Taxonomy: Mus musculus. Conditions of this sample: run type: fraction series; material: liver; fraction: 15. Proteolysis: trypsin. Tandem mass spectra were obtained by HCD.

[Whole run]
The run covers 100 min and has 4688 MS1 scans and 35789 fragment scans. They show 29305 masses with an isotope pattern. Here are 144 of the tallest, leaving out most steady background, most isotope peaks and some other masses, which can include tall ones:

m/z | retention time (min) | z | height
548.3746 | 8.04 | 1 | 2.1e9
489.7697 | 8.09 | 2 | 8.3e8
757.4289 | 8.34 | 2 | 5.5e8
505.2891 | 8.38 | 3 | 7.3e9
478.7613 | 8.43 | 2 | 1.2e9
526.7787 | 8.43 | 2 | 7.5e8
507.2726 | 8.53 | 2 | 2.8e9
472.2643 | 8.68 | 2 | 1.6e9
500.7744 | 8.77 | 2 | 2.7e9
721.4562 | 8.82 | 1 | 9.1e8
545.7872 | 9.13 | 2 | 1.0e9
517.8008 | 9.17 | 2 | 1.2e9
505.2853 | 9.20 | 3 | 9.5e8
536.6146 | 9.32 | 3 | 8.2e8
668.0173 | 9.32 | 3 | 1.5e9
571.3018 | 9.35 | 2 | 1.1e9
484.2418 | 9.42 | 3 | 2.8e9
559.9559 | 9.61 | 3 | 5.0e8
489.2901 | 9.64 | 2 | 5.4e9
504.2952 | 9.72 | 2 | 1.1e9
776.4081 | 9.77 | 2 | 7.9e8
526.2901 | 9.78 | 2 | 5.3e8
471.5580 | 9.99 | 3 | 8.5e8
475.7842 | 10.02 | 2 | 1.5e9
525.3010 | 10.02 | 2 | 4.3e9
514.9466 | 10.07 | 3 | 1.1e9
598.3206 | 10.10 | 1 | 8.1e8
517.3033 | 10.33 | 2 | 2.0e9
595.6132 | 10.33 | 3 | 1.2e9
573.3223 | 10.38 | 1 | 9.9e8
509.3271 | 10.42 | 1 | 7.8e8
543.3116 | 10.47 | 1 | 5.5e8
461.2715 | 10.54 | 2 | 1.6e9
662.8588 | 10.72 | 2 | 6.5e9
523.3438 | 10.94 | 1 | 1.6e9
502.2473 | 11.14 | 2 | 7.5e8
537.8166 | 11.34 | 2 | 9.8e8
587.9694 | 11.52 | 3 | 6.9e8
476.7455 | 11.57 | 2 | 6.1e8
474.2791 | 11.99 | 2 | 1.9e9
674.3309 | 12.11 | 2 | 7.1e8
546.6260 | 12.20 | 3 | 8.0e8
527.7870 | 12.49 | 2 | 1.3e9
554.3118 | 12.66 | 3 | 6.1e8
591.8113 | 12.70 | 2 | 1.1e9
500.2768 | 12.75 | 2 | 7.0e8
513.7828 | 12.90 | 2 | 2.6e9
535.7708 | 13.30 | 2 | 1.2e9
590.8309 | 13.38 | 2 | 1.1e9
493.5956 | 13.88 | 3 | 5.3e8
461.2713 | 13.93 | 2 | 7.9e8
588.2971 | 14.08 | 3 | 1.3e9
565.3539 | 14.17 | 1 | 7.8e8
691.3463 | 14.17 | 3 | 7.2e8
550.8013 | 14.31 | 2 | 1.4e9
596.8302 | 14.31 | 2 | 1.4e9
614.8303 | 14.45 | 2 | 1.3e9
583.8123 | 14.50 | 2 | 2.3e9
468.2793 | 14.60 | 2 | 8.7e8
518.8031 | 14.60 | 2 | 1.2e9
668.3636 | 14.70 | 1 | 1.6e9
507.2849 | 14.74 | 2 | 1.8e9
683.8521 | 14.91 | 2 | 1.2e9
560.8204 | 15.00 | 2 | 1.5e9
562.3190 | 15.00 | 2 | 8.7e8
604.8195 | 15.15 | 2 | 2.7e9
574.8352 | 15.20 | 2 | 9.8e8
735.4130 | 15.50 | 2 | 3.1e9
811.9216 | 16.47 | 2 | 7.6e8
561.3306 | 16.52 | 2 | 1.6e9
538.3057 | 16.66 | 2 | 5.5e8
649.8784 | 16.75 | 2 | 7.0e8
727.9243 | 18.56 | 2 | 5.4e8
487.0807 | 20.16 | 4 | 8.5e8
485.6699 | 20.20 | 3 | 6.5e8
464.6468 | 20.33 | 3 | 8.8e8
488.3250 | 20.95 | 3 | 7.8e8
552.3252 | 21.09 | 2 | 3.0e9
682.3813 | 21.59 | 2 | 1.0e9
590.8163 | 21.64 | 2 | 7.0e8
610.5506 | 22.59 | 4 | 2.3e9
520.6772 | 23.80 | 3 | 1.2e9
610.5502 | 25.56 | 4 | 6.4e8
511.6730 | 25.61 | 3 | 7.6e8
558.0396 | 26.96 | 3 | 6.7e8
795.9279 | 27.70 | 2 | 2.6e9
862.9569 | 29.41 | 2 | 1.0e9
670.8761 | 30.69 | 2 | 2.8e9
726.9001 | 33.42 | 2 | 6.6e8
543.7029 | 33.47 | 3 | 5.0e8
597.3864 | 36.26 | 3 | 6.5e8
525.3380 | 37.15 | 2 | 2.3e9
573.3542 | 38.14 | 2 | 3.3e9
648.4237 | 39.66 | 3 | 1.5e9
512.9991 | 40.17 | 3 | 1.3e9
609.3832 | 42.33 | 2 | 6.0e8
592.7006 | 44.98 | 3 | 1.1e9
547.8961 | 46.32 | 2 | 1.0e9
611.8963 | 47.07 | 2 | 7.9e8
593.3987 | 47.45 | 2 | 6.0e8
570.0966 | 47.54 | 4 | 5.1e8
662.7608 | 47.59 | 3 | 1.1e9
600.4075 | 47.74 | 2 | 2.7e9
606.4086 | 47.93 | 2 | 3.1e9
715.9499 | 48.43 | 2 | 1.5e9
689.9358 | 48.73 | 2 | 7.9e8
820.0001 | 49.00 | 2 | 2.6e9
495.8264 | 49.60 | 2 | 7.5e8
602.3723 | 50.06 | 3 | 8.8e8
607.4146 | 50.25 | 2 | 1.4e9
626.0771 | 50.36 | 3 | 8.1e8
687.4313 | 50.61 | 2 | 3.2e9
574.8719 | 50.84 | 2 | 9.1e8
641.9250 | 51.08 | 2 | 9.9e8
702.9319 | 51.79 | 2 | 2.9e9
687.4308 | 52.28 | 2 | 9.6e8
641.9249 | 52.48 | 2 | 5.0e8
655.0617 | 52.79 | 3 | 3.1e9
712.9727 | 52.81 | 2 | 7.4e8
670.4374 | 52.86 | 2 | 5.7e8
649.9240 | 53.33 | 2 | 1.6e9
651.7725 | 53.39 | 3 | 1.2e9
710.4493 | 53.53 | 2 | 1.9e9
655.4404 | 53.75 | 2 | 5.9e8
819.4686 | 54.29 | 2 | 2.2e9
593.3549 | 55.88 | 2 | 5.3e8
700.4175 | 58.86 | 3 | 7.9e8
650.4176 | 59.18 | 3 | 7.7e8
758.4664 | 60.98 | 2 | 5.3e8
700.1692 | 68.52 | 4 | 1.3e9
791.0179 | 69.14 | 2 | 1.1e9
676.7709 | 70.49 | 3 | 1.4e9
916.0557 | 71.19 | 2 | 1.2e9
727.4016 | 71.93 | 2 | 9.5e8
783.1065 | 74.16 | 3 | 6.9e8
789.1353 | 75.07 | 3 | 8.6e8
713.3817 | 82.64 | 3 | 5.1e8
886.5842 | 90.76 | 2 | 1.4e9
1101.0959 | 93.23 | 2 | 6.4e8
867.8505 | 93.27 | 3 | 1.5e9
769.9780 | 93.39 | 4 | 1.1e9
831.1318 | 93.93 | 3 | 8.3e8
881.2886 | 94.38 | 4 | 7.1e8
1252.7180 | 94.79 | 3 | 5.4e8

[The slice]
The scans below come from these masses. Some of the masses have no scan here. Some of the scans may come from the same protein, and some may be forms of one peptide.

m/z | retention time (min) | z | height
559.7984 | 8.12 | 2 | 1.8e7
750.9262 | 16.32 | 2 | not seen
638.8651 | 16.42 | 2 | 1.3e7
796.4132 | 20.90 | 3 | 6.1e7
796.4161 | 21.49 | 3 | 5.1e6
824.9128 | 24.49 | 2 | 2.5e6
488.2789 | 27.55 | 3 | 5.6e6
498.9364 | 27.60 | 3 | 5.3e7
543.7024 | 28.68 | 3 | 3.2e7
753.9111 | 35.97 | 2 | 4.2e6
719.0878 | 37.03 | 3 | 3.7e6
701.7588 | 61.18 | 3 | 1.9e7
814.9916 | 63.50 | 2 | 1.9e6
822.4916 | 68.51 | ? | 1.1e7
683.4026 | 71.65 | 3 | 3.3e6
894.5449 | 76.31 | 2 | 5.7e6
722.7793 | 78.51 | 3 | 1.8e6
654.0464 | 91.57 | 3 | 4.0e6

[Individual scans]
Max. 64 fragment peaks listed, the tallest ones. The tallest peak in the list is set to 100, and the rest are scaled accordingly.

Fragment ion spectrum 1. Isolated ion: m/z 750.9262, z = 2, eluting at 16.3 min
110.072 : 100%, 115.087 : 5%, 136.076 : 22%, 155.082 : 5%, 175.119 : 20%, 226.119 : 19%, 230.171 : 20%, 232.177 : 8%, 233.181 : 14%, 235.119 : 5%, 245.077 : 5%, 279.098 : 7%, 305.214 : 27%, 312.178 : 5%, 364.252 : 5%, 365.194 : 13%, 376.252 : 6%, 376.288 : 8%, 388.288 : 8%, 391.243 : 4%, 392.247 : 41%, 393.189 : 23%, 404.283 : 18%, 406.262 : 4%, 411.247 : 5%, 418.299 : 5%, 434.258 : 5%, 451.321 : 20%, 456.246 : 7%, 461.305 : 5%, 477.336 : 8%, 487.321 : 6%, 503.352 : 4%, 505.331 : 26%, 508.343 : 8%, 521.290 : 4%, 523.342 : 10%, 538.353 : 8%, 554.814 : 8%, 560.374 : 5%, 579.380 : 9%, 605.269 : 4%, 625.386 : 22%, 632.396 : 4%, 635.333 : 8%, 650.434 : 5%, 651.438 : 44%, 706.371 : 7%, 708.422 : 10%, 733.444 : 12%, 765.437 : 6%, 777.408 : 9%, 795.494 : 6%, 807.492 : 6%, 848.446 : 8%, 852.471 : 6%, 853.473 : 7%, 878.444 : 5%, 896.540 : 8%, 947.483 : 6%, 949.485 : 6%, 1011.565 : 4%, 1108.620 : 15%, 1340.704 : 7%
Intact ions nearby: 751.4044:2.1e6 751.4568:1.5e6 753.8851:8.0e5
Leading candidate: [TMTpro]-ESVEEATK[TMTpro] [very likely]
From: Cingulin-like protein 1 (Cgnl1, Q6AW69)
Labelled peaks: {"y1": 451.321, "b1": 434.258, "b2": 521.290, "b5": 878.444, "b6": 949.485, "a1": 406.262, "cleaved tag": 305.214}

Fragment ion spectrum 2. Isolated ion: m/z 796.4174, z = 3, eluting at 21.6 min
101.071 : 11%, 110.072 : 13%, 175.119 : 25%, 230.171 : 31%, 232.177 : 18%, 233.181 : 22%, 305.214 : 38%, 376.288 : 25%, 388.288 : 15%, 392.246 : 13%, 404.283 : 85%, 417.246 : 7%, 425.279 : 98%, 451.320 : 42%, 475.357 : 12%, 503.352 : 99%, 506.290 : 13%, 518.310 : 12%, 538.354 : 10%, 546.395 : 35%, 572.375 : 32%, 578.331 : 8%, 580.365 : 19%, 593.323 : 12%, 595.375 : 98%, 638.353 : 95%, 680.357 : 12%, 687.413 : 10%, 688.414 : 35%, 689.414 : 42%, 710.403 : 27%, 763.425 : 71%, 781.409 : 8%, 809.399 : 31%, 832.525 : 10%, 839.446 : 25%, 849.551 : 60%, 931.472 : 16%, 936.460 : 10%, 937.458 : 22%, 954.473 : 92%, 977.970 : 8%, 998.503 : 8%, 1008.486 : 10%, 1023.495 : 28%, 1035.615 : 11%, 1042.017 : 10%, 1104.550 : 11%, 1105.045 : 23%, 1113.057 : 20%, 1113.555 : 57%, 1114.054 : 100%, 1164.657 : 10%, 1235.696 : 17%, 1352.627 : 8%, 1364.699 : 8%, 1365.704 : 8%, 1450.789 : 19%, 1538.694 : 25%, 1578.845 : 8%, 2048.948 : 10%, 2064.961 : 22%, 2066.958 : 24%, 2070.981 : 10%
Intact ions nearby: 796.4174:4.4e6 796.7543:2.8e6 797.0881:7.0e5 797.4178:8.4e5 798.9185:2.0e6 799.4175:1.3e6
Leading candidate: [TMTpro]-SNSSEQSQAEADLREK[TMTpro] [near certain]
From: Cingulin-like protein 1 (Cgnl1, Q6AW69)
Labelled peaks: {"y1": 451.320, "y2": 580.365, "y4": 849.551, "y4^2": 425.279, "y6": 1035.615, "y6^2": 518.310, "y7": 1164.657, "y8": 1235.696, "y10": 1450.789, "y11": 1578.845, "y15^2": 998.503, "b1": 392.246, "b2": 506.290, "b3": 593.323, "b4": 680.357, "b5": 809.399, "b6": 937.458, "b10": 1352.627, "b12": 1538.694, "y4-NH3": 832.525, "y11-NH3^2": 781.409, "imm Q": 101.071, "cleaved tag": 305.214}

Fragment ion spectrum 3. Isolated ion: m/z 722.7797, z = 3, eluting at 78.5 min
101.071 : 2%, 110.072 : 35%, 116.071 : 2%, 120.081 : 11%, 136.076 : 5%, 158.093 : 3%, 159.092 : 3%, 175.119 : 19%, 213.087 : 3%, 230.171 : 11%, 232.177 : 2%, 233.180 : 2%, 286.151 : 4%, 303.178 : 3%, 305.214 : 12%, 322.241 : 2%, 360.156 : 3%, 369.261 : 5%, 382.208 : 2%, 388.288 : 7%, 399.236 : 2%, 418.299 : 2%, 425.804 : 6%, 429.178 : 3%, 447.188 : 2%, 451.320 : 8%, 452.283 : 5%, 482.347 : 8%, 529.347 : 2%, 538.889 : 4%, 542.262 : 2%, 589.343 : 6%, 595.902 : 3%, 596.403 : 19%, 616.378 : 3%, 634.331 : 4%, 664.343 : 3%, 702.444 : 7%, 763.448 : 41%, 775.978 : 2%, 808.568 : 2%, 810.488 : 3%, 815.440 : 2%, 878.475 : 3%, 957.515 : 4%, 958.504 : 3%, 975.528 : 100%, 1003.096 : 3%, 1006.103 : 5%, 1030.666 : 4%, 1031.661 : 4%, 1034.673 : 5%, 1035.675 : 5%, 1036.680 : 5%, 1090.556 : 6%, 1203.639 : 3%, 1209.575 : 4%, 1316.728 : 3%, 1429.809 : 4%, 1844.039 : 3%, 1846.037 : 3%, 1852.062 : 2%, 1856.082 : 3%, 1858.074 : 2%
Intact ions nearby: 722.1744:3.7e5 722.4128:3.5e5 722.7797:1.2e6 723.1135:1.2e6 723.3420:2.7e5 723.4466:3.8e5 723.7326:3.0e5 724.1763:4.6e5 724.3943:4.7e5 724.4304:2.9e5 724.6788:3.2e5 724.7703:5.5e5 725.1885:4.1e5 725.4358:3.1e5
Leading candidate: [TMTpro]-K[TMTpro]LLLDPDFSLLQR [near certain]
From: WD repeat-containing protein 11 (Wdr11, Q8K1X1)
Labelled peaks: {"y1": 175.119, "y2": 303.178, "y4": 529.347, "y5": 616.378, "y6": 763.448, "y7": 878.475, "y8": 975.528, "y9": 1090.556, "y10": 1203.639, "y11": 1316.728, "y12": 1429.809, "b1^2": 369.261, "b2^2": 425.804, "b3^2": 482.347, "b4^2": 538.889, "b5^2": 596.403, "b7^2": 702.444, "b8^2": 775.978, "y1-NH3": 158.093, "y2-NH3": 286.151, "y3-NH3": 399.236, "y8-H2O": 957.515, "y8-NH3": 958.504, "b9-H2O^2": 810.488, "int. DP": 213.087, "int. PDF": 360.156, "int. PDFS": 447.188, "imm Q": 101.071, "imm F": 120.081, "cleaved tag": 305.214}

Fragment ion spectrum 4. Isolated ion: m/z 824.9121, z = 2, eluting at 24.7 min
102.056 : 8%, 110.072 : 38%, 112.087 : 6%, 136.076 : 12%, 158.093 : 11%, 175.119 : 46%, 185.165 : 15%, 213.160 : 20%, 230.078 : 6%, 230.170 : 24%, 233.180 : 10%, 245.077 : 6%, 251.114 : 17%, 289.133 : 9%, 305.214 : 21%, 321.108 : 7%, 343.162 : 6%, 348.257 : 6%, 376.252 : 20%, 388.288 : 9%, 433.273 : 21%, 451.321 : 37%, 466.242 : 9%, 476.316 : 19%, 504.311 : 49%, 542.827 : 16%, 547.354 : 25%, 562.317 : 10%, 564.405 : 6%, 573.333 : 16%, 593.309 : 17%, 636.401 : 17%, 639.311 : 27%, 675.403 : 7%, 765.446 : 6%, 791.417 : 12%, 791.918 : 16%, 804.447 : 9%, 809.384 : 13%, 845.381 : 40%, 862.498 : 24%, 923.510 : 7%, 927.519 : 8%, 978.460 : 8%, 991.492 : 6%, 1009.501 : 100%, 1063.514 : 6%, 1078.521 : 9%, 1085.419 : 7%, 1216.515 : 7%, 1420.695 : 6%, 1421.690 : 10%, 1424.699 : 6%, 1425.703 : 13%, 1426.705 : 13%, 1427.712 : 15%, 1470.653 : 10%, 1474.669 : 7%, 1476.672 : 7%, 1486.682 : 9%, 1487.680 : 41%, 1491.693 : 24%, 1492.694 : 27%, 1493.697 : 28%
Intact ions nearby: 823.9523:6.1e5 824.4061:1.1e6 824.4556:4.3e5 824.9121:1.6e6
Leading candidate: [TMTpro]-GEVVDYSEQYR [very likely]
From: Histone acetyltransferase KAT6A (Kat6a, Q8BZ21)
Labelled peaks: {"y1": 175.119, "y3": 466.242, "y6": 845.381, "b5": 804.447, "y1-NH3": 158.093, "imm E": 102.056, "imm R-NH3": 112.087, "imm Y": 136.076, "cleaved tag": 305.214}

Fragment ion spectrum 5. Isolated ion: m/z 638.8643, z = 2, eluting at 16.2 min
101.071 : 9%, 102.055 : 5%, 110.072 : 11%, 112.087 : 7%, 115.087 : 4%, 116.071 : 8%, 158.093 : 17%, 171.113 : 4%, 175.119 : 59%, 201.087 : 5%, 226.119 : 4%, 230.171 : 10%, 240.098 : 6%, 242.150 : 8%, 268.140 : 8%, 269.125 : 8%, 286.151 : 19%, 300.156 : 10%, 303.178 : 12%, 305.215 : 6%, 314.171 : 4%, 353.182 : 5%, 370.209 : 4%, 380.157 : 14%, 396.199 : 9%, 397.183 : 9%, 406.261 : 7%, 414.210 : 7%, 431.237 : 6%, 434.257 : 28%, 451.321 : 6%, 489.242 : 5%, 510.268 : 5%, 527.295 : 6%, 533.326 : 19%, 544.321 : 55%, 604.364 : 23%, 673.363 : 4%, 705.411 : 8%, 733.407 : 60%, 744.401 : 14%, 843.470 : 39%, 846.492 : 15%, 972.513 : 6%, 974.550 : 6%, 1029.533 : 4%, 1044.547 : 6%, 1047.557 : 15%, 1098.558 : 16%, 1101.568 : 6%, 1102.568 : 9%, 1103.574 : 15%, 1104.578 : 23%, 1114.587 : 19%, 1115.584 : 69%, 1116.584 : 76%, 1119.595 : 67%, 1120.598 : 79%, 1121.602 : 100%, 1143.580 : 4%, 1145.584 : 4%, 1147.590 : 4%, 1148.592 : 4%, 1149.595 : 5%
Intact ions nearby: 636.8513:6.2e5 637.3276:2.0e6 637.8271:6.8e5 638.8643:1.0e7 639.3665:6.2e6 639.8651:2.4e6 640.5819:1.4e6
Leading candidate: [TMTpro]-EVAELQQR [near certain]
From: Protein Hook homolog 2 (Hook2, Q7TMK6)
Labelled peaks: {"y1": 175.119, "y2": 303.178, "y3": 431.237, "y4": 544.321, "y5": 673.363, "y6": 744.401, "y7": 843.470, "b1": 434.257, "b2": 533.326, "b3": 604.364, "b4": 733.407, "b5": 846.492, "b6": 974.550, "y1-NH3": 158.093, "y2-NH3": 286.151, "y3-NH3": 414.210, "y4-NH3": 527.295, "a1": 406.261, "a4": 705.411, "int. VAE": 300.156, "int. AEL": 314.171, "int. LQQ": 370.209, "imm Q": 101.071, "imm E": 102.055, "imm R-NH3": 112.087, "cleaved tag": 305.215}

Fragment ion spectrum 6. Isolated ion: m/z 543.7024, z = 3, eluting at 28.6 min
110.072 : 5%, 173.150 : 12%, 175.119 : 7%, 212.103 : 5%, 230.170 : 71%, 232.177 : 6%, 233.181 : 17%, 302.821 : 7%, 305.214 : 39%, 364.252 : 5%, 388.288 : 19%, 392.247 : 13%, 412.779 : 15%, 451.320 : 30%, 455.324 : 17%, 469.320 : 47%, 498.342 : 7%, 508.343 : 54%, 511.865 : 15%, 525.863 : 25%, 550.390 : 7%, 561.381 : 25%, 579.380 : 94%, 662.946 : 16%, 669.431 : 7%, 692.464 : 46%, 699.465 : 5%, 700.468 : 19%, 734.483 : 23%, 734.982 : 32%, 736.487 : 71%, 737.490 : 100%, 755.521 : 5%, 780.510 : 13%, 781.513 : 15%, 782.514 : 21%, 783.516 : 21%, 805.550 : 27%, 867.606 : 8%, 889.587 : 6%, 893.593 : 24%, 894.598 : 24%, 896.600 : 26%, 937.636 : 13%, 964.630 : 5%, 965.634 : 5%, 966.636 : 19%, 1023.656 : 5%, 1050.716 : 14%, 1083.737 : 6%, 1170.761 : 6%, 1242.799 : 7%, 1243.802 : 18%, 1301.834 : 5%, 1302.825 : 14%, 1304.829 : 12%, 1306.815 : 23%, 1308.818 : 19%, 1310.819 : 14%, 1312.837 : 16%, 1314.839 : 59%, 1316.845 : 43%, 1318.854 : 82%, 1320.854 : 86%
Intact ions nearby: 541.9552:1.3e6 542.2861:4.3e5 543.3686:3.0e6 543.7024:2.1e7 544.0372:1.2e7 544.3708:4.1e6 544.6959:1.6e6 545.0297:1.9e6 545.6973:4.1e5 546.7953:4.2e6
Leading candidate: [TMTpro]-SK[TMTpro]LIAGK[TMTpro] [near certain]
From: Ubiquitin-like modifier-activating enzyme 1 (Uba1, Q02053) (or a close relative)
Labelled peaks: {"y1": 451.320, "y2": 508.343, "y3": 579.380, "y4": 692.464, "y5": 805.550, "b1": 392.247, "b2^2": 412.779, "b3": 937.636, "b3^2": 469.320, "b4": 1050.716, "b4^2": 525.863, "b5^2": 561.381, "a1": 364.252, "cleaved tag": 305.214}

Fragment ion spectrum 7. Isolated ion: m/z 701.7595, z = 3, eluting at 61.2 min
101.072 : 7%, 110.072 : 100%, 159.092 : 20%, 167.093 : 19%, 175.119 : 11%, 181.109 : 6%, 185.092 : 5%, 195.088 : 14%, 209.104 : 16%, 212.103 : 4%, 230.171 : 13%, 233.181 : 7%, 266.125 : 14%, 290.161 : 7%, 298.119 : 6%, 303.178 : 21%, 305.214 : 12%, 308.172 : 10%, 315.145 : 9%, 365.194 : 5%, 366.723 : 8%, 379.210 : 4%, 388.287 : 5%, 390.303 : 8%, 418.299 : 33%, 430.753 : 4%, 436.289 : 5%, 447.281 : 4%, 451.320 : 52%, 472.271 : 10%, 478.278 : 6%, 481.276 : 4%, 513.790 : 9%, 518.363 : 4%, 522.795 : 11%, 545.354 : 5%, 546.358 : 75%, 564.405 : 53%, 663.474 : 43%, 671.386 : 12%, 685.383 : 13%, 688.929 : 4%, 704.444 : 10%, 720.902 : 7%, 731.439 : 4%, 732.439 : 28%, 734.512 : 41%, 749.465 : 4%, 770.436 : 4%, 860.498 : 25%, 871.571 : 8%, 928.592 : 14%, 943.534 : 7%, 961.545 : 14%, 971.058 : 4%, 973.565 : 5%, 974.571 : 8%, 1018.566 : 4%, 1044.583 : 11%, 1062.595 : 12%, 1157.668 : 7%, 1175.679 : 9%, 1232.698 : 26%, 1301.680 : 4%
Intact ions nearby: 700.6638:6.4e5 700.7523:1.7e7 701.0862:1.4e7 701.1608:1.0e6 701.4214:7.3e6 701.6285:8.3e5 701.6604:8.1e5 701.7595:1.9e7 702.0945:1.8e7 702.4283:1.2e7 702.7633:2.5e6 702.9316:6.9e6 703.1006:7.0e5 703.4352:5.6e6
Leading candidate: [TMTpro]-LQWQTTLGHAVLK[TMTpro] [near certain]
From: Cullin-4A (Cul4a, Q3TCH7)
Labelled peaks: {"y1": 451.320, "y2": 564.405, "y3": 663.474, "y4": 734.512, "y5": 871.571, "y5^2": 436.289, "y6": 928.592, "b1": 418.299, "b2": 546.358, "b3": 732.439, "b4": 860.498, "b5": 961.545, "b6": 1062.595, "b7": 1175.679, "b8": 1232.698, "b9^2": 685.383, "b10^2": 720.902, "b11^2": 770.436, "b5-H2O": 943.534, "b6-H2O": 1044.583, "b7-H2O": 1157.668, "a1": 390.303, "a2": 518.363, "a3": 704.444, "int. GH-CO": 167.093, "int. HA-CO": 181.109, "int. GH": 195.088, "int. HA": 209.104, "int. GHA": 266.125, "int. LGH": 308.172, "int. QW": 315.145, "int. GHAV": 365.194, "int. LGHA": 379.210, "imm Q": 101.072, "imm H": 110.072, "imm W": 159.092, "cleaved tag": 305.214}

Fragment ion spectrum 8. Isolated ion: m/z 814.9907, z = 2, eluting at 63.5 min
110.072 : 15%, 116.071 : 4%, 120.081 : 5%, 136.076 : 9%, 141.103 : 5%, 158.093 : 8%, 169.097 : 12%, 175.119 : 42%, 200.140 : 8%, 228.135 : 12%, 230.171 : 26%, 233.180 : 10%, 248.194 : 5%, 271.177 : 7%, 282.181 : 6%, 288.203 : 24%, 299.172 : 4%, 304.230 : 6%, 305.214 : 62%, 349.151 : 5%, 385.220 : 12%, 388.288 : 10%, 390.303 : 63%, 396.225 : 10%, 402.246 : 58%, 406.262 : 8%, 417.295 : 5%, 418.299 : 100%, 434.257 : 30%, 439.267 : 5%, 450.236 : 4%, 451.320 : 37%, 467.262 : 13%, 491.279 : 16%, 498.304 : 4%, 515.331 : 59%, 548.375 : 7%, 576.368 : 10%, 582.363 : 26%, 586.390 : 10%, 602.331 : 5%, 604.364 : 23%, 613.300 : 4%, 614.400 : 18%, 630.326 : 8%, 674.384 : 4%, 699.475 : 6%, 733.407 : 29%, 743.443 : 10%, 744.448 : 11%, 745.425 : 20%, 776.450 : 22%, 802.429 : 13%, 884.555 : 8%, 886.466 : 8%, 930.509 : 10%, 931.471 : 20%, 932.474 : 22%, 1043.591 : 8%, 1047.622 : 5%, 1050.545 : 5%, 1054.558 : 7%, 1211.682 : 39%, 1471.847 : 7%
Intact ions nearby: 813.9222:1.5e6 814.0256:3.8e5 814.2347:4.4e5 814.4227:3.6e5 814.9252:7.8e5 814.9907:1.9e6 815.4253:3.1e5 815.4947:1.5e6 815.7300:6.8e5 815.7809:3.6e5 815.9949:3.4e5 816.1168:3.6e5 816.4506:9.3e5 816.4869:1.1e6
Leading candidate: [TMTpro]-IPALNAYMK[TMTpro] [near certain]
From: Neutrophil cytosol factor 4 (Ncf4, P97369)
Labelled peaks: {"y1": 451.320, "y2": 582.363, "y3": 745.425, "y5": 930.509, "y6": 1043.591, "y8": 1211.682, "b1": 418.299, "b3": 586.390, "b4": 699.475, "b6": 884.555, "b7": 1047.622, "a1": 390.303, "int. PAL": 282.181, "int. ALN": 299.172, "int. NAY": 349.151, "int. PALN": 396.225, "int. PALNA": 467.262, "int. PALNAY": 630.326, "imm Y": 136.076, "cleaved tag": 305.214}

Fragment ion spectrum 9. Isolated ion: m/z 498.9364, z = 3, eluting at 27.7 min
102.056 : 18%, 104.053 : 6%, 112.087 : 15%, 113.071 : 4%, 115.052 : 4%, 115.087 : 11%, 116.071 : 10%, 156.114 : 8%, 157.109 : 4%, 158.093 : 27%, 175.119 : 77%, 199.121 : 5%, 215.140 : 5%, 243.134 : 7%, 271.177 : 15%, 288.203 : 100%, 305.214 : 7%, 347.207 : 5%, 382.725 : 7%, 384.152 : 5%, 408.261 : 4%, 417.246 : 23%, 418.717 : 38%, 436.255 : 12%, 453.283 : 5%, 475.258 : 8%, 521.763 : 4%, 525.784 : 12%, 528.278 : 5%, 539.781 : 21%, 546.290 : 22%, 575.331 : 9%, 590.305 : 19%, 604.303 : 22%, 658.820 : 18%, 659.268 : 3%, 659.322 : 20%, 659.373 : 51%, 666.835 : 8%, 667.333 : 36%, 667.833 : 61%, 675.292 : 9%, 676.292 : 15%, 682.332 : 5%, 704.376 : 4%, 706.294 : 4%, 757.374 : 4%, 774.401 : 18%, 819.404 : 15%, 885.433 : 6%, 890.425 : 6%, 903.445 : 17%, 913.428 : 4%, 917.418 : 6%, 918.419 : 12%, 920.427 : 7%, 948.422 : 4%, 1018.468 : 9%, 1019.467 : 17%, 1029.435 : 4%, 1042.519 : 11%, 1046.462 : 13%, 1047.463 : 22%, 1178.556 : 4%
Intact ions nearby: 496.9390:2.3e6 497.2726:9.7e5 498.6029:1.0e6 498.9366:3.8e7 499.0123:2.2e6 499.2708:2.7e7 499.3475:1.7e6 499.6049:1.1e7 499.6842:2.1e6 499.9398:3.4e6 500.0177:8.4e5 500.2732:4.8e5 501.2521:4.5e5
Leading candidate: [TMTpro]-MREDLEELR [near certain]
From: Cingulin-like protein 1 (Cgnl1, Q6AW69)
Labelled peaks: {"y1": 175.119, "y2": 288.203, "y3": 417.246, "y4": 546.290, "y5": 659.373, "y6": 774.401, "y7": 903.445, "b1": 436.255, "b4^2": 418.717, "b5^2": 475.258, "b6^2": 539.781, "b7^2": 604.303, "y1-H2O": 157.109, "y1-NH3": 158.093, "y2-NH3": 271.177, "y4-H2O": 528.278, "y6-NH3": 757.374, "y7-H2O": 885.433, "y8-NH3": 1042.519, "y8-NH3^2": 521.763, "b2-NH3": 575.331, "b3-NH3": 704.376, "b4-NH3": 819.404, "a1": 408.261, "int. LE-CO": 215.140, "int. LE": 243.134, "imm E": 102.056, "imm M": 104.053, "imm R-NH3": 112.087, "cleaved tag": 305.214}

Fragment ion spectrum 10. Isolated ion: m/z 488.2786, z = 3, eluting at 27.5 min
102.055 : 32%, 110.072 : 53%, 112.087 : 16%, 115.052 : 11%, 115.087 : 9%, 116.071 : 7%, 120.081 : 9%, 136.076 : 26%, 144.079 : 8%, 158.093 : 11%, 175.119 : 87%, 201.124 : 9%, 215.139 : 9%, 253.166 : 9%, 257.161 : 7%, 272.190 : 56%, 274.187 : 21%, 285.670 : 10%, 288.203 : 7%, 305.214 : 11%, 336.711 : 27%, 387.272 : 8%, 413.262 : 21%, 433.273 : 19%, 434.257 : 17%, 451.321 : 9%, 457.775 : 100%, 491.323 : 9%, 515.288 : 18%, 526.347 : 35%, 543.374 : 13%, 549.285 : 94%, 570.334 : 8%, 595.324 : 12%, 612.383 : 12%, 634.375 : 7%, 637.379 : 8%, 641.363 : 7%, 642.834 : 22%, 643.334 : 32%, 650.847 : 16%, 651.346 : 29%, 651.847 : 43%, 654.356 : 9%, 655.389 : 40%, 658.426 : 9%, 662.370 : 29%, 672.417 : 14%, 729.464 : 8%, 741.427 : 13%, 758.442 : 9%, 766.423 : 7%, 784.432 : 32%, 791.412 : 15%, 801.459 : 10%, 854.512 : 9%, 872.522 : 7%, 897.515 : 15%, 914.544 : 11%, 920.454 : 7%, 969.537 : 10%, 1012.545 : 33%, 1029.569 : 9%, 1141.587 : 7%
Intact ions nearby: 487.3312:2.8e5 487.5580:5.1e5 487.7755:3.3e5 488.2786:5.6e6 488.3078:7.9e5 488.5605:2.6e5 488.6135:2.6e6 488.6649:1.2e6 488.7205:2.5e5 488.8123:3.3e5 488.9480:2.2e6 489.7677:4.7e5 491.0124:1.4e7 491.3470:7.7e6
Leading candidate: [TMTpro]-EDLEELRVR [near certain]
From: Cingulin-like protein 1 (Cgnl1, Q6AW69)
Labelled peaks: {"y1": 175.119, "y2": 274.187, "y4": 543.374, "y4^2": 272.190, "y5": 672.417, "y5^2": 336.711, "y6": 801.459, "y7": 914.544, "y7^2": 457.775, "y8": 1029.569, "y8^2": 515.288, "b1": 434.257, "b2": 549.285, "b3": 662.370, "b4": 791.412, "b5": 920.454, "b7^2": 595.324, "y1-NH3": 158.093, "y2-NH3": 257.161, "y3-NH3": 413.262, "y4-NH3": 526.347, "y5-NH3": 655.389, "y6-NH3": 784.432, "y7-NH3": 897.515, "y8-NH3": 1012.545, "a3": 634.375, "imm E": 102.055, "imm R-NH3": 112.087, "cleaved tag": 305.214}

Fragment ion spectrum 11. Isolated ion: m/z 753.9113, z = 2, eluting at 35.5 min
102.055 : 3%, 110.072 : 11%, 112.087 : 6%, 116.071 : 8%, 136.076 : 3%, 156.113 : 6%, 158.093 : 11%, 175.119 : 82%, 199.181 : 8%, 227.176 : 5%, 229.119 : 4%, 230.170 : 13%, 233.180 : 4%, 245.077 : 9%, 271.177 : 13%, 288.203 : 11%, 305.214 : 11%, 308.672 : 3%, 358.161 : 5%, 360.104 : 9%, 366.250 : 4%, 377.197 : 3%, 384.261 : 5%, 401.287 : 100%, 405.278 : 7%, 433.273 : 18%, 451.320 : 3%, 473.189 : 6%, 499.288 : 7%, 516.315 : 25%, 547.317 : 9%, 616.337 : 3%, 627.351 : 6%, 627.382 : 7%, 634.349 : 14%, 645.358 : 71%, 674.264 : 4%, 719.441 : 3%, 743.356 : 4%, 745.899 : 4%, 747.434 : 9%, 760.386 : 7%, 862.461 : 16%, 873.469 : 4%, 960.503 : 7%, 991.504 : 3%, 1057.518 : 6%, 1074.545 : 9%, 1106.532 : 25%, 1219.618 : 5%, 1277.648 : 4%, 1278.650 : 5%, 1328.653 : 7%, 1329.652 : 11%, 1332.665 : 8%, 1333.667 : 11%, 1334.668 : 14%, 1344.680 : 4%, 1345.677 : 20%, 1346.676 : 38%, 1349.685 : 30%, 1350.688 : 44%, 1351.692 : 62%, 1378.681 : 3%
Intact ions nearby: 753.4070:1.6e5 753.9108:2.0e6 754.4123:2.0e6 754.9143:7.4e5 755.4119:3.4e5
Leading candidate: [TMTpro]-QNSLDEDLIR [near certain]
From: Ubiquitin-like modifier-activating enzyme 1 (Uba1, Q02053)
Labelled peaks: {"y1": 175.119, "y2": 288.203, "y3": 401.287, "y4": 516.315, "y5": 645.358, "y6": 760.386, "y7": 873.469, "y8": 960.503, "y9": 1074.545, "b1": 433.273, "b2": 547.317, "b3": 634.349, "b4": 747.434, "b5": 862.461, "b6": 991.504, "b7": 1106.532, "b8": 1219.618, "y1-NH3": 158.093, "y2-NH3": 271.177, "y3-NH3": 384.261, "y4-NH3": 499.288, "y5-H2O": 627.351, "y6-NH3": 743.356, "y9-NH3": 1057.518, "b3-H2O": 616.337, "a1": 405.278, "a4": 719.441, "int. LI-CO": 199.181, "int. LI": 227.176, "int. LD": 229.119, "int. DE": 245.077, "int. LDE": 358.161, "int. DED": 360.104, "int. LDED": 473.189, "imm E": 102.055, "imm R-NH3": 112.087, "cleaved tag": 305.214}

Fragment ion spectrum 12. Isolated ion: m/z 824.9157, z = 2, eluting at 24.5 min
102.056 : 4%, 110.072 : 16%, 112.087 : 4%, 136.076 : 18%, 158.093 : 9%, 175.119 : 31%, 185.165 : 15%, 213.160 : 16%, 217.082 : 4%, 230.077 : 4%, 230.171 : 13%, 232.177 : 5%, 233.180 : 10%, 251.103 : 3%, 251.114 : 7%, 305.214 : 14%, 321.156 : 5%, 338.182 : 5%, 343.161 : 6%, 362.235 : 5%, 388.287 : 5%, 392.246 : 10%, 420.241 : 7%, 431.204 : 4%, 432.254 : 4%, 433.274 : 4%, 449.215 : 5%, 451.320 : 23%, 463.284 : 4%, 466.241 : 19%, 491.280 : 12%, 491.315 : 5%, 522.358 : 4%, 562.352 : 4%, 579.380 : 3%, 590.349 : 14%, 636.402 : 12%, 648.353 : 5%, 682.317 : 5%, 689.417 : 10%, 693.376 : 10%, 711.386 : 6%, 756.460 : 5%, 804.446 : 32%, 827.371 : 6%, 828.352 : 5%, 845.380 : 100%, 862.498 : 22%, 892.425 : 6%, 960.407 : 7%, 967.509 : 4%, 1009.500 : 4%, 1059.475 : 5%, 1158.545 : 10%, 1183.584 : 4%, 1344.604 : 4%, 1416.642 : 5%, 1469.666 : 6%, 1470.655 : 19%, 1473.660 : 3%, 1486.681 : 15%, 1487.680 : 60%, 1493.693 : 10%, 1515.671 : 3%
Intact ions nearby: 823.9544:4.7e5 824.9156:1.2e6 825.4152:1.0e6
Same precursor as scan 4 and at about the same time. Shared peaks include scan 4's b5, y1, y3 and y6.
Leading candidate: [TMTpro]-GEVVDYSEQYR [near certain]
From: Histone acetyltransferase KAT6A (Kat6a, Q8BZ21)
Labelled peaks: {"y1": 175.119, "y2": 338.182, "y3": 466.241, "y5": 682.317, "y6": 845.380, "y7": 960.407, "y8": 1059.475, "y9": 1158.545, "b1": 362.235, "b2": 491.280, "b3": 590.349, "b4": 689.417, "b5": 804.446, "b6": 967.509, "b8": 1183.584, "y1-NH3": 158.093, "y2-NH3": 321.156, "y3-NH3": 449.215, "y6-H2O": 827.371, "y6-NH3": 828.352, "a2": 463.284, "a3": 562.352, "int. SE": 217.082, "int. YS": 251.103, "imm E": 102.056, "imm R-NH3": 112.087, "imm Y": 136.076, "cleaved tag": 305.214}

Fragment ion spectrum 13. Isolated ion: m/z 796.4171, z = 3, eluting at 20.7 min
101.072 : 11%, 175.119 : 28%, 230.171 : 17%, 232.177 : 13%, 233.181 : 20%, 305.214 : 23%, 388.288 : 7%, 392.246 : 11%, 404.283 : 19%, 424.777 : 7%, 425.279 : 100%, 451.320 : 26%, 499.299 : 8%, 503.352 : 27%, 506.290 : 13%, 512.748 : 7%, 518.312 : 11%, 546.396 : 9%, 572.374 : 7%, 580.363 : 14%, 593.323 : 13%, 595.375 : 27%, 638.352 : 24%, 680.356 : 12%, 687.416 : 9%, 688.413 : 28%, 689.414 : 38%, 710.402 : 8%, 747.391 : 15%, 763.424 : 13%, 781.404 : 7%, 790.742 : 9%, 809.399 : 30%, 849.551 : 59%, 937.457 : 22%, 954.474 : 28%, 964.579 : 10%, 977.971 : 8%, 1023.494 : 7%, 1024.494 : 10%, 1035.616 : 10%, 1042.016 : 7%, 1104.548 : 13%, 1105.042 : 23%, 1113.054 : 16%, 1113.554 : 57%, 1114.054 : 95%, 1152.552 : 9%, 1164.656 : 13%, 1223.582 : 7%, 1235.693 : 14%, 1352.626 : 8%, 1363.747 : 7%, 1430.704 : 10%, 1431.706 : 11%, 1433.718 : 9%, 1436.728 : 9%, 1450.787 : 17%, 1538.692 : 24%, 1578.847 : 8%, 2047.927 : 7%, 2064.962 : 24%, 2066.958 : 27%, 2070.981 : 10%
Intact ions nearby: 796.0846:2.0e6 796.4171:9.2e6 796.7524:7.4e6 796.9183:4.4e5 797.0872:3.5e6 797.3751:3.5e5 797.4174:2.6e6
The same precursor as scan 2. The peaks in common include that scan's y4, y4^2, y6, y6^2, y7, y8, y10 and y11.
Leading candidate: [TMTpro]-SNSSEQSQAEADLREK[TMTpro] [near certain]
From: Cingulin-like protein 1 (Cgnl1, Q6AW69)
Labelled peaks: {"y1": 451.320, "y2": 580.363, "y4": 849.551, "y4^2": 425.279, "y5": 964.579, "y6": 1035.616, "y6^2": 518.312, "y7": 1164.656, "y8": 1235.693, "y9": 1363.747, "y10": 1450.787, "y11": 1578.847, "b1": 392.246, "b2": 506.290, "b3": 593.323, "b4": 680.356, "b5": 809.399, "b6": 937.457, "b7": 1024.494, "b8": 1152.552, "b9": 1223.582, "b10": 1352.626, "b12": 1538.692, "a5": 781.404, "p-NH3^3": 790.742, "imm Q": 101.072, "cleaved tag": 305.214}

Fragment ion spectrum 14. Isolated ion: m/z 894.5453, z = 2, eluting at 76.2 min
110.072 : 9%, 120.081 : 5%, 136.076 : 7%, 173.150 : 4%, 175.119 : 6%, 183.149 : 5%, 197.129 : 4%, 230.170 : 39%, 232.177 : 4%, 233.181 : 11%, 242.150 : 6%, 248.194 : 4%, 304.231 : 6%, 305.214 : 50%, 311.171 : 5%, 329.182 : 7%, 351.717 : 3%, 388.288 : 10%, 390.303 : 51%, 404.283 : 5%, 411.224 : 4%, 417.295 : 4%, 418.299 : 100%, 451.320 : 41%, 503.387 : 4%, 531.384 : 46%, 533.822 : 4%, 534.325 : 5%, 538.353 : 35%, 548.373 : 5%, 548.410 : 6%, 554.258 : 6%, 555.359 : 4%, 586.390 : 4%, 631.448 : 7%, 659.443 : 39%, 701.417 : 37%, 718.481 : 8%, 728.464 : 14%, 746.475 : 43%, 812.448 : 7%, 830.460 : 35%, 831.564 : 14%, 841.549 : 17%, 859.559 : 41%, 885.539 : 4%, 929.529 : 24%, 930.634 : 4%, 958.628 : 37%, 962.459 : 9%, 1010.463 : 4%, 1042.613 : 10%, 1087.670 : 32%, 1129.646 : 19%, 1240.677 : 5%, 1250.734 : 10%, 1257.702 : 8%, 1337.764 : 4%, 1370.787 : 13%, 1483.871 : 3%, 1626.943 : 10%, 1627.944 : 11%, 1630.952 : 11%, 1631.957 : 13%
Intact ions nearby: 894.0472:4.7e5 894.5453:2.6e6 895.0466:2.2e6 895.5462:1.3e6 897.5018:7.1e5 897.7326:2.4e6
Leading candidate: [TMTpro]-ILQSLVEYSK[TMTpro] [near certain]
From: Protein Hook homolog 2 (Hook2, Q7TMK6)
Labelled peaks: {"y1": 451.320, "y2": 538.353, "y3": 701.417, "y4": 830.460, "y5": 929.529, "y6": 1042.613, "y7": 1129.646, "y8": 1257.702, "y9": 1370.787, "b1": 418.299, "b2": 531.384, "b3": 659.443, "b4": 746.475, "b5": 859.559, "b6": 958.628, "b7": 1087.670, "b8": 1250.734, "b9": 1337.764, "y4-H2O": 812.448, "y8-NH3": 1240.677, "b4-H2O": 728.464, "b5-H2O": 841.549, "a1": 390.303, "a2": 503.387, "a3": 631.448, "a4": 718.481, "a5": 831.564, "a6": 930.634, "p-H2O^2": 885.539, "int. LQ": 242.150, "int. LQS-H2O": 311.171, "int. LQS": 329.182, "imm Y": 136.076, "cleaved tag": 305.214}

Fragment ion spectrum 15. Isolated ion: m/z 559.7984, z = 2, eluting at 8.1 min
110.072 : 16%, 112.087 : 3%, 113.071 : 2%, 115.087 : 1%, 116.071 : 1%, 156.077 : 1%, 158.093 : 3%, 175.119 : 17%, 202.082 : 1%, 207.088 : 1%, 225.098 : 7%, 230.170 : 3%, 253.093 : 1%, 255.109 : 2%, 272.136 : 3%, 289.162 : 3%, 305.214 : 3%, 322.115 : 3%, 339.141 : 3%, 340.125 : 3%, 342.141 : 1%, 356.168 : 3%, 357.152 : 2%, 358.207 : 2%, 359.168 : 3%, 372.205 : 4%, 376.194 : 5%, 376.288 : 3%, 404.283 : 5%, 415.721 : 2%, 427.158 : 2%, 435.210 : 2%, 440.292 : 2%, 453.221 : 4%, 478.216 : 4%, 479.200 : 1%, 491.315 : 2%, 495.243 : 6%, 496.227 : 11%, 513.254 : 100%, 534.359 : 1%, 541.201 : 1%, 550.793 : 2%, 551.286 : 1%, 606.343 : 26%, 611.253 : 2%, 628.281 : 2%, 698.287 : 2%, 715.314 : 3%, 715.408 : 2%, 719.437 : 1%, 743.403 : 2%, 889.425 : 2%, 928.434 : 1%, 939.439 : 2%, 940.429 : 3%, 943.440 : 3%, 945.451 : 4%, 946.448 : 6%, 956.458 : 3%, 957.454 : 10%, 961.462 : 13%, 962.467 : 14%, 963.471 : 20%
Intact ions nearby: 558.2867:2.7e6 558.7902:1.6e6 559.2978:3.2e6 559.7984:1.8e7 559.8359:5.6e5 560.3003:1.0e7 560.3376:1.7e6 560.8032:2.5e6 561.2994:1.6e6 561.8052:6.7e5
Leading candidate: [TMTpro]-VSDHSNR [near certain]
From: Protein transport protein Sec31A (Sec31a, Q3UPL0)
Labelled peaks: {"y1": 175.119, "y2": 289.162, "y3": 376.194, "y4": 513.254, "y5": 628.281, "y6": 715.314, "b1": 404.283, "b2": 491.315, "b3": 606.343, "b4": 743.403, "b4^2": 372.205, "b5^2": 415.721, "y1-NH3": 158.093, "y2-NH3": 272.136, "y3-NH3": 359.168, "y4-H2O": 495.243, "y4-NH3": 496.227, "y5-NH3": 611.253, "y6-NH3": 698.287, "a1": 376.288, "a4": 715.408, "p-H2O^2": 550.793, "p-NH3^2": 551.286, "int. SN": 202.082, "int. HS-H2O": 207.088, "int. HS": 225.098, "int. DH": 253.093, "int. SDH-H2O": 322.115, "int. HSN": 339.141, "int. SDH": 340.125, "int. SDHS": 427.158, "imm H": 110.072, "imm R-NH3": 112.087, "cleaved tag": 305.214}

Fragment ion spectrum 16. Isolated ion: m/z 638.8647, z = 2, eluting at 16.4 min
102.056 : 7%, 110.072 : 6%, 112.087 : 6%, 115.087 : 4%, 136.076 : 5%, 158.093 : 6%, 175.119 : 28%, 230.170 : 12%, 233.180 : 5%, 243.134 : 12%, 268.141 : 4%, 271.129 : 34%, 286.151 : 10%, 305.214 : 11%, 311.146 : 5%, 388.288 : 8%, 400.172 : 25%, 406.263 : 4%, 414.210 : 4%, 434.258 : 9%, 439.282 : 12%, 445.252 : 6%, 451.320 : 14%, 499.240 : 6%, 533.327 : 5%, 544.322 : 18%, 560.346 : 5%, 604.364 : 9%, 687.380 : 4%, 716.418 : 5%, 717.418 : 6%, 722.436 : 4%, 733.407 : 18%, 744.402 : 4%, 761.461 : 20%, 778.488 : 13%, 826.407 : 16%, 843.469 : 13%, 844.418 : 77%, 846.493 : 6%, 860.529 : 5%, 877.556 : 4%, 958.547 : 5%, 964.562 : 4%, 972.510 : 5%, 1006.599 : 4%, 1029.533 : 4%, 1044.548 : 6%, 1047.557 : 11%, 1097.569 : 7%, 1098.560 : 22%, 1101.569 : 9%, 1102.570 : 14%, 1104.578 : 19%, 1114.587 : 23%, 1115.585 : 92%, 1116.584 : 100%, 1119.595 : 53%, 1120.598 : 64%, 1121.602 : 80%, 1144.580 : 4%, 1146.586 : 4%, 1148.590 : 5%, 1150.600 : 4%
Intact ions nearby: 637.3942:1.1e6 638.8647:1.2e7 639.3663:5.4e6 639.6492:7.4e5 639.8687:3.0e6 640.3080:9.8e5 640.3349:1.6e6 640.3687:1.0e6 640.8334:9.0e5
Same precursor as scan 5 and at about the same time. Recurring here: scan 5's b2, b3, b4, b5, y1, y4, y6 and y7.
Leading candidate: [TMTpro]-EVAELQQR [very likely]
From: Protein Hook homolog 2 (Hook2, Q7TMK6)
Labelled peaks: {"y1": 175.119, "y4": 544.322, "y6": 744.402, "y7": 843.469, "b1": 434.258, "b2": 533.327, "b3": 604.364, "b4": 733.407, "b5": 846.493, "y1-NH3": 158.093, "y2-NH3": 286.151, "y3-NH3": 414.210, "a1": 406.263, "imm E": 102.056, "imm R-NH3": 112.087, "cleaved tag": 305.214}

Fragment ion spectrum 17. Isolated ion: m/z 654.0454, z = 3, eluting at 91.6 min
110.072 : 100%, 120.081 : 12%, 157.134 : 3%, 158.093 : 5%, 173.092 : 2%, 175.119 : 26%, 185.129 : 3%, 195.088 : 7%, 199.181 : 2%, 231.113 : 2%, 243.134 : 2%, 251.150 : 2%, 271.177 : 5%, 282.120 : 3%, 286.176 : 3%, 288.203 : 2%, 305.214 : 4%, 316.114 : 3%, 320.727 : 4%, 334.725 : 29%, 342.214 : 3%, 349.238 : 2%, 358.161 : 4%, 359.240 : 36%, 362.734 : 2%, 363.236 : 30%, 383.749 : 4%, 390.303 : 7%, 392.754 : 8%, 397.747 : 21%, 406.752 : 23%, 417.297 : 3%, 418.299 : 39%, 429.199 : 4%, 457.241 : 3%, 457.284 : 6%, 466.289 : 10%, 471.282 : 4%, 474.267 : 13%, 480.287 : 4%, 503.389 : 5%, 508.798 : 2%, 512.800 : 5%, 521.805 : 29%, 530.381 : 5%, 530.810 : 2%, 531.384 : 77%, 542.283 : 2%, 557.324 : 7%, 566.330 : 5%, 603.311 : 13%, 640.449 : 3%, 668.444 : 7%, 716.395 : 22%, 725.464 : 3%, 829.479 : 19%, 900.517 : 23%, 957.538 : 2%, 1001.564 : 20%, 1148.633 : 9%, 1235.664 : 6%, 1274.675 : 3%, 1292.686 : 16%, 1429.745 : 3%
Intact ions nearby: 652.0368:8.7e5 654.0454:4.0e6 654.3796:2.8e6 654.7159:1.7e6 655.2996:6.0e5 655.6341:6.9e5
Leading candidate: [TMTpro]-LLHGSFTALLEDALR [near certain]
From: Multimerin-2 (Mmrn2, A6H6E2)
Labelled peaks: {"y1": 175.119, "y2": 288.203, "y3": 359.240, "y4": 474.267, "y5": 603.311, "y6": 716.395, "y7": 829.479, "y8": 900.517, "y9": 1001.564, "y10": 1148.633, "y11": 1235.664, "y12": 1292.686, "y13": 1429.745, "b1": 418.299, "b2": 531.384, "b3": 668.444, "b3^2": 334.725, "b4": 725.464, "b4^2": 363.236, "b5^2": 406.752, "b6^2": 480.287, "b7^2": 530.810, "b8^2": 566.330, "y1-NH3": 158.093, "y2-NH3": 271.177, "y3-NH3": 342.214, "y4-NH3": 457.241, "y12-H2O": 1274.675, "b5-H2O^2": 397.747, "b6-H2O^2": 471.282, "b7-H2O^2": 521.805, "b8-H2O^2": 557.324, "a1": 390.303, "a2": 503.389, "a3": 640.449, "int. AL-CO": 157.134, "int. TA": 173.092, "int. AL": 185.129, "int. HG": 195.088, "int. LE": 243.134, "int. LH": 251.150, "int. HGS": 282.120, "int. TAL": 286.176, "int. EDA": 316.114, "int. LED": 358.161, "int. LEDA": 429.199, "imm H": 110.072, "imm F": 120.081, "cleaved tag": 305.214}

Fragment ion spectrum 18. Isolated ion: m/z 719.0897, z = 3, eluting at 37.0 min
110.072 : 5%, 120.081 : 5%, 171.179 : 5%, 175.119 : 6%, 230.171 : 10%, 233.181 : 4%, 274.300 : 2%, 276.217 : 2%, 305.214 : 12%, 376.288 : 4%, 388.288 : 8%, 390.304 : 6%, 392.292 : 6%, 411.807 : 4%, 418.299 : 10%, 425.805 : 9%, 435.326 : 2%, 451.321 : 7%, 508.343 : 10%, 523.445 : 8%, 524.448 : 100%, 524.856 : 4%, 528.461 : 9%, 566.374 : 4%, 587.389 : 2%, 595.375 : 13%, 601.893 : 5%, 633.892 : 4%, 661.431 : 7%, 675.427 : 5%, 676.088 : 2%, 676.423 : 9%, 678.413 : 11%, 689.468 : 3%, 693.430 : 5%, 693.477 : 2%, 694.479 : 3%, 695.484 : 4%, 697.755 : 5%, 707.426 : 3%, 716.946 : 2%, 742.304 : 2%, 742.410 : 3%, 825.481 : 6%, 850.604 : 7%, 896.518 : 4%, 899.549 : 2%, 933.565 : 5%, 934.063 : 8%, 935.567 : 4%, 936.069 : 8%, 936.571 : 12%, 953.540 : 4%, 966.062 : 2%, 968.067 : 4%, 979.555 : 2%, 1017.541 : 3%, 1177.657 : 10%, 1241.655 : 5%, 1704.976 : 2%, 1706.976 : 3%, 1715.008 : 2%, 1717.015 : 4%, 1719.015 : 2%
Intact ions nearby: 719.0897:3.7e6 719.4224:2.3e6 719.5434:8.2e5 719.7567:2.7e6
Leading candidate: [TMTpro]-LK[TMTpro]PTM[Oxidation]AFM[Oxidation]SGK[TMTpro] [near certain]
From: Hydroxysteroid dehydrogenase-like protein 2 (Hsdl2, Q2TPA8)
Labelled peaks: {"y1": 451.321, "y2": 508.343, "y3": 595.375, "y4": 742.410, "b1": 418.299, "b2": 850.604, "b2^2": 425.805, "b4^2": 524.856, "b6^2": 633.892, "b7^2": 707.426, "y4-CH4SO": 678.413, "y5-CH4SO": 825.481, "y6-CH4SO": 896.518, "y9-CH4SO": 1241.655, "a1": 390.304, "p-CH4SO^3": 697.755, "imm F": 120.081, "cleaved tag": 305.214}

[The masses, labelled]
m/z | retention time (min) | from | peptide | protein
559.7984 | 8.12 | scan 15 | [TMTpro]-VSDHSNR | Sec31a
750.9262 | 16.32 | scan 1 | [TMTpro]-ESVEEATK[TMTpro] | Cgnl1
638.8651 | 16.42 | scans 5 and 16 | [TMTpro]-EVAELQQR | Hook2
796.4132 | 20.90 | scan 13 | [TMTpro]-SNSSEQSQAEADLREK[TMTpro] | Cgnl1
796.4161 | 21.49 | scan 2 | [TMTpro]-SNSSEQSQAEADLREK[TMTpro] | Cgnl1
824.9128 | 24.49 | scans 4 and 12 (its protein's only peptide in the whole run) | [TMTpro]-GEVVDYSEQYR | Kat6a (rests on one peptide)
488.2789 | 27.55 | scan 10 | [TMTpro]-EDLEELRVR | Cgnl1
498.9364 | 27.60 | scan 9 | [TMTpro]-MREDLEELR | Cgnl1
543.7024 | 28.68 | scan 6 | [TMTpro]-SK[TMTpro]LIAGK[TMTpro] | Uba1 (or a close relative)
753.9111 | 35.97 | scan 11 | [TMTpro]-QNSLDEDLIR | Uba1
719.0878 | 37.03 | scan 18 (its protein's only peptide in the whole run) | [TMTpro]-LK[TMTpro]PTM[Oxidation]AFM[Oxidation]SGK[TMTpro] | Hsdl2 (rests on one peptide)
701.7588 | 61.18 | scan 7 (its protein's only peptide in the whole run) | [TMTpro]-LQWQTTLGHAVLK[TMTpro] | Cul4a (rests on one peptide)
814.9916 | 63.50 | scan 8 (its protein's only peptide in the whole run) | [TMTpro]-IPALNAYMK[TMTpro] | Ncf4 (rests on one peptide)
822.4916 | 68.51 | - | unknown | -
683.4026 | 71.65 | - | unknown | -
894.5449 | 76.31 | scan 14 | [TMTpro]-ILQSLVEYSK[TMTpro] | Hook2
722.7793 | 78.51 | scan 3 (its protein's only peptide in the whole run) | [TMTpro]-K[TMTpro]LLLDPDFSLLQR | Wdr11 (rests on one peptide)
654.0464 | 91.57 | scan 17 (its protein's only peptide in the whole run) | [TMTpro]-LLHGSFTALLEDALR | Mmrn2 (rests on one peptide)

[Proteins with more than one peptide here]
- Scans 1, 2, 9, 10 and 13: 4 peptides of Cingulin-like protein 1 (Cgnl1, Q6AW69). These scans cover residues 643-653, 790-797 and 806-821 of its 1297 residues.
- Scans 5, 14 and 16: 2 peptides of Protein Hook homolog 2 (Hook2, Q7TMK6). These scans cover residues 75-84 and 272-279 of its 716 residues.
- Scans 6 and 11: 2 peptides of Ubiquitin-like modifier-activating enzyme 1 (Uba1, Q02053). These scans cover residues 375-384 and 883-889 of its 1058 residues. 1 of the peptides could also come from a close relative.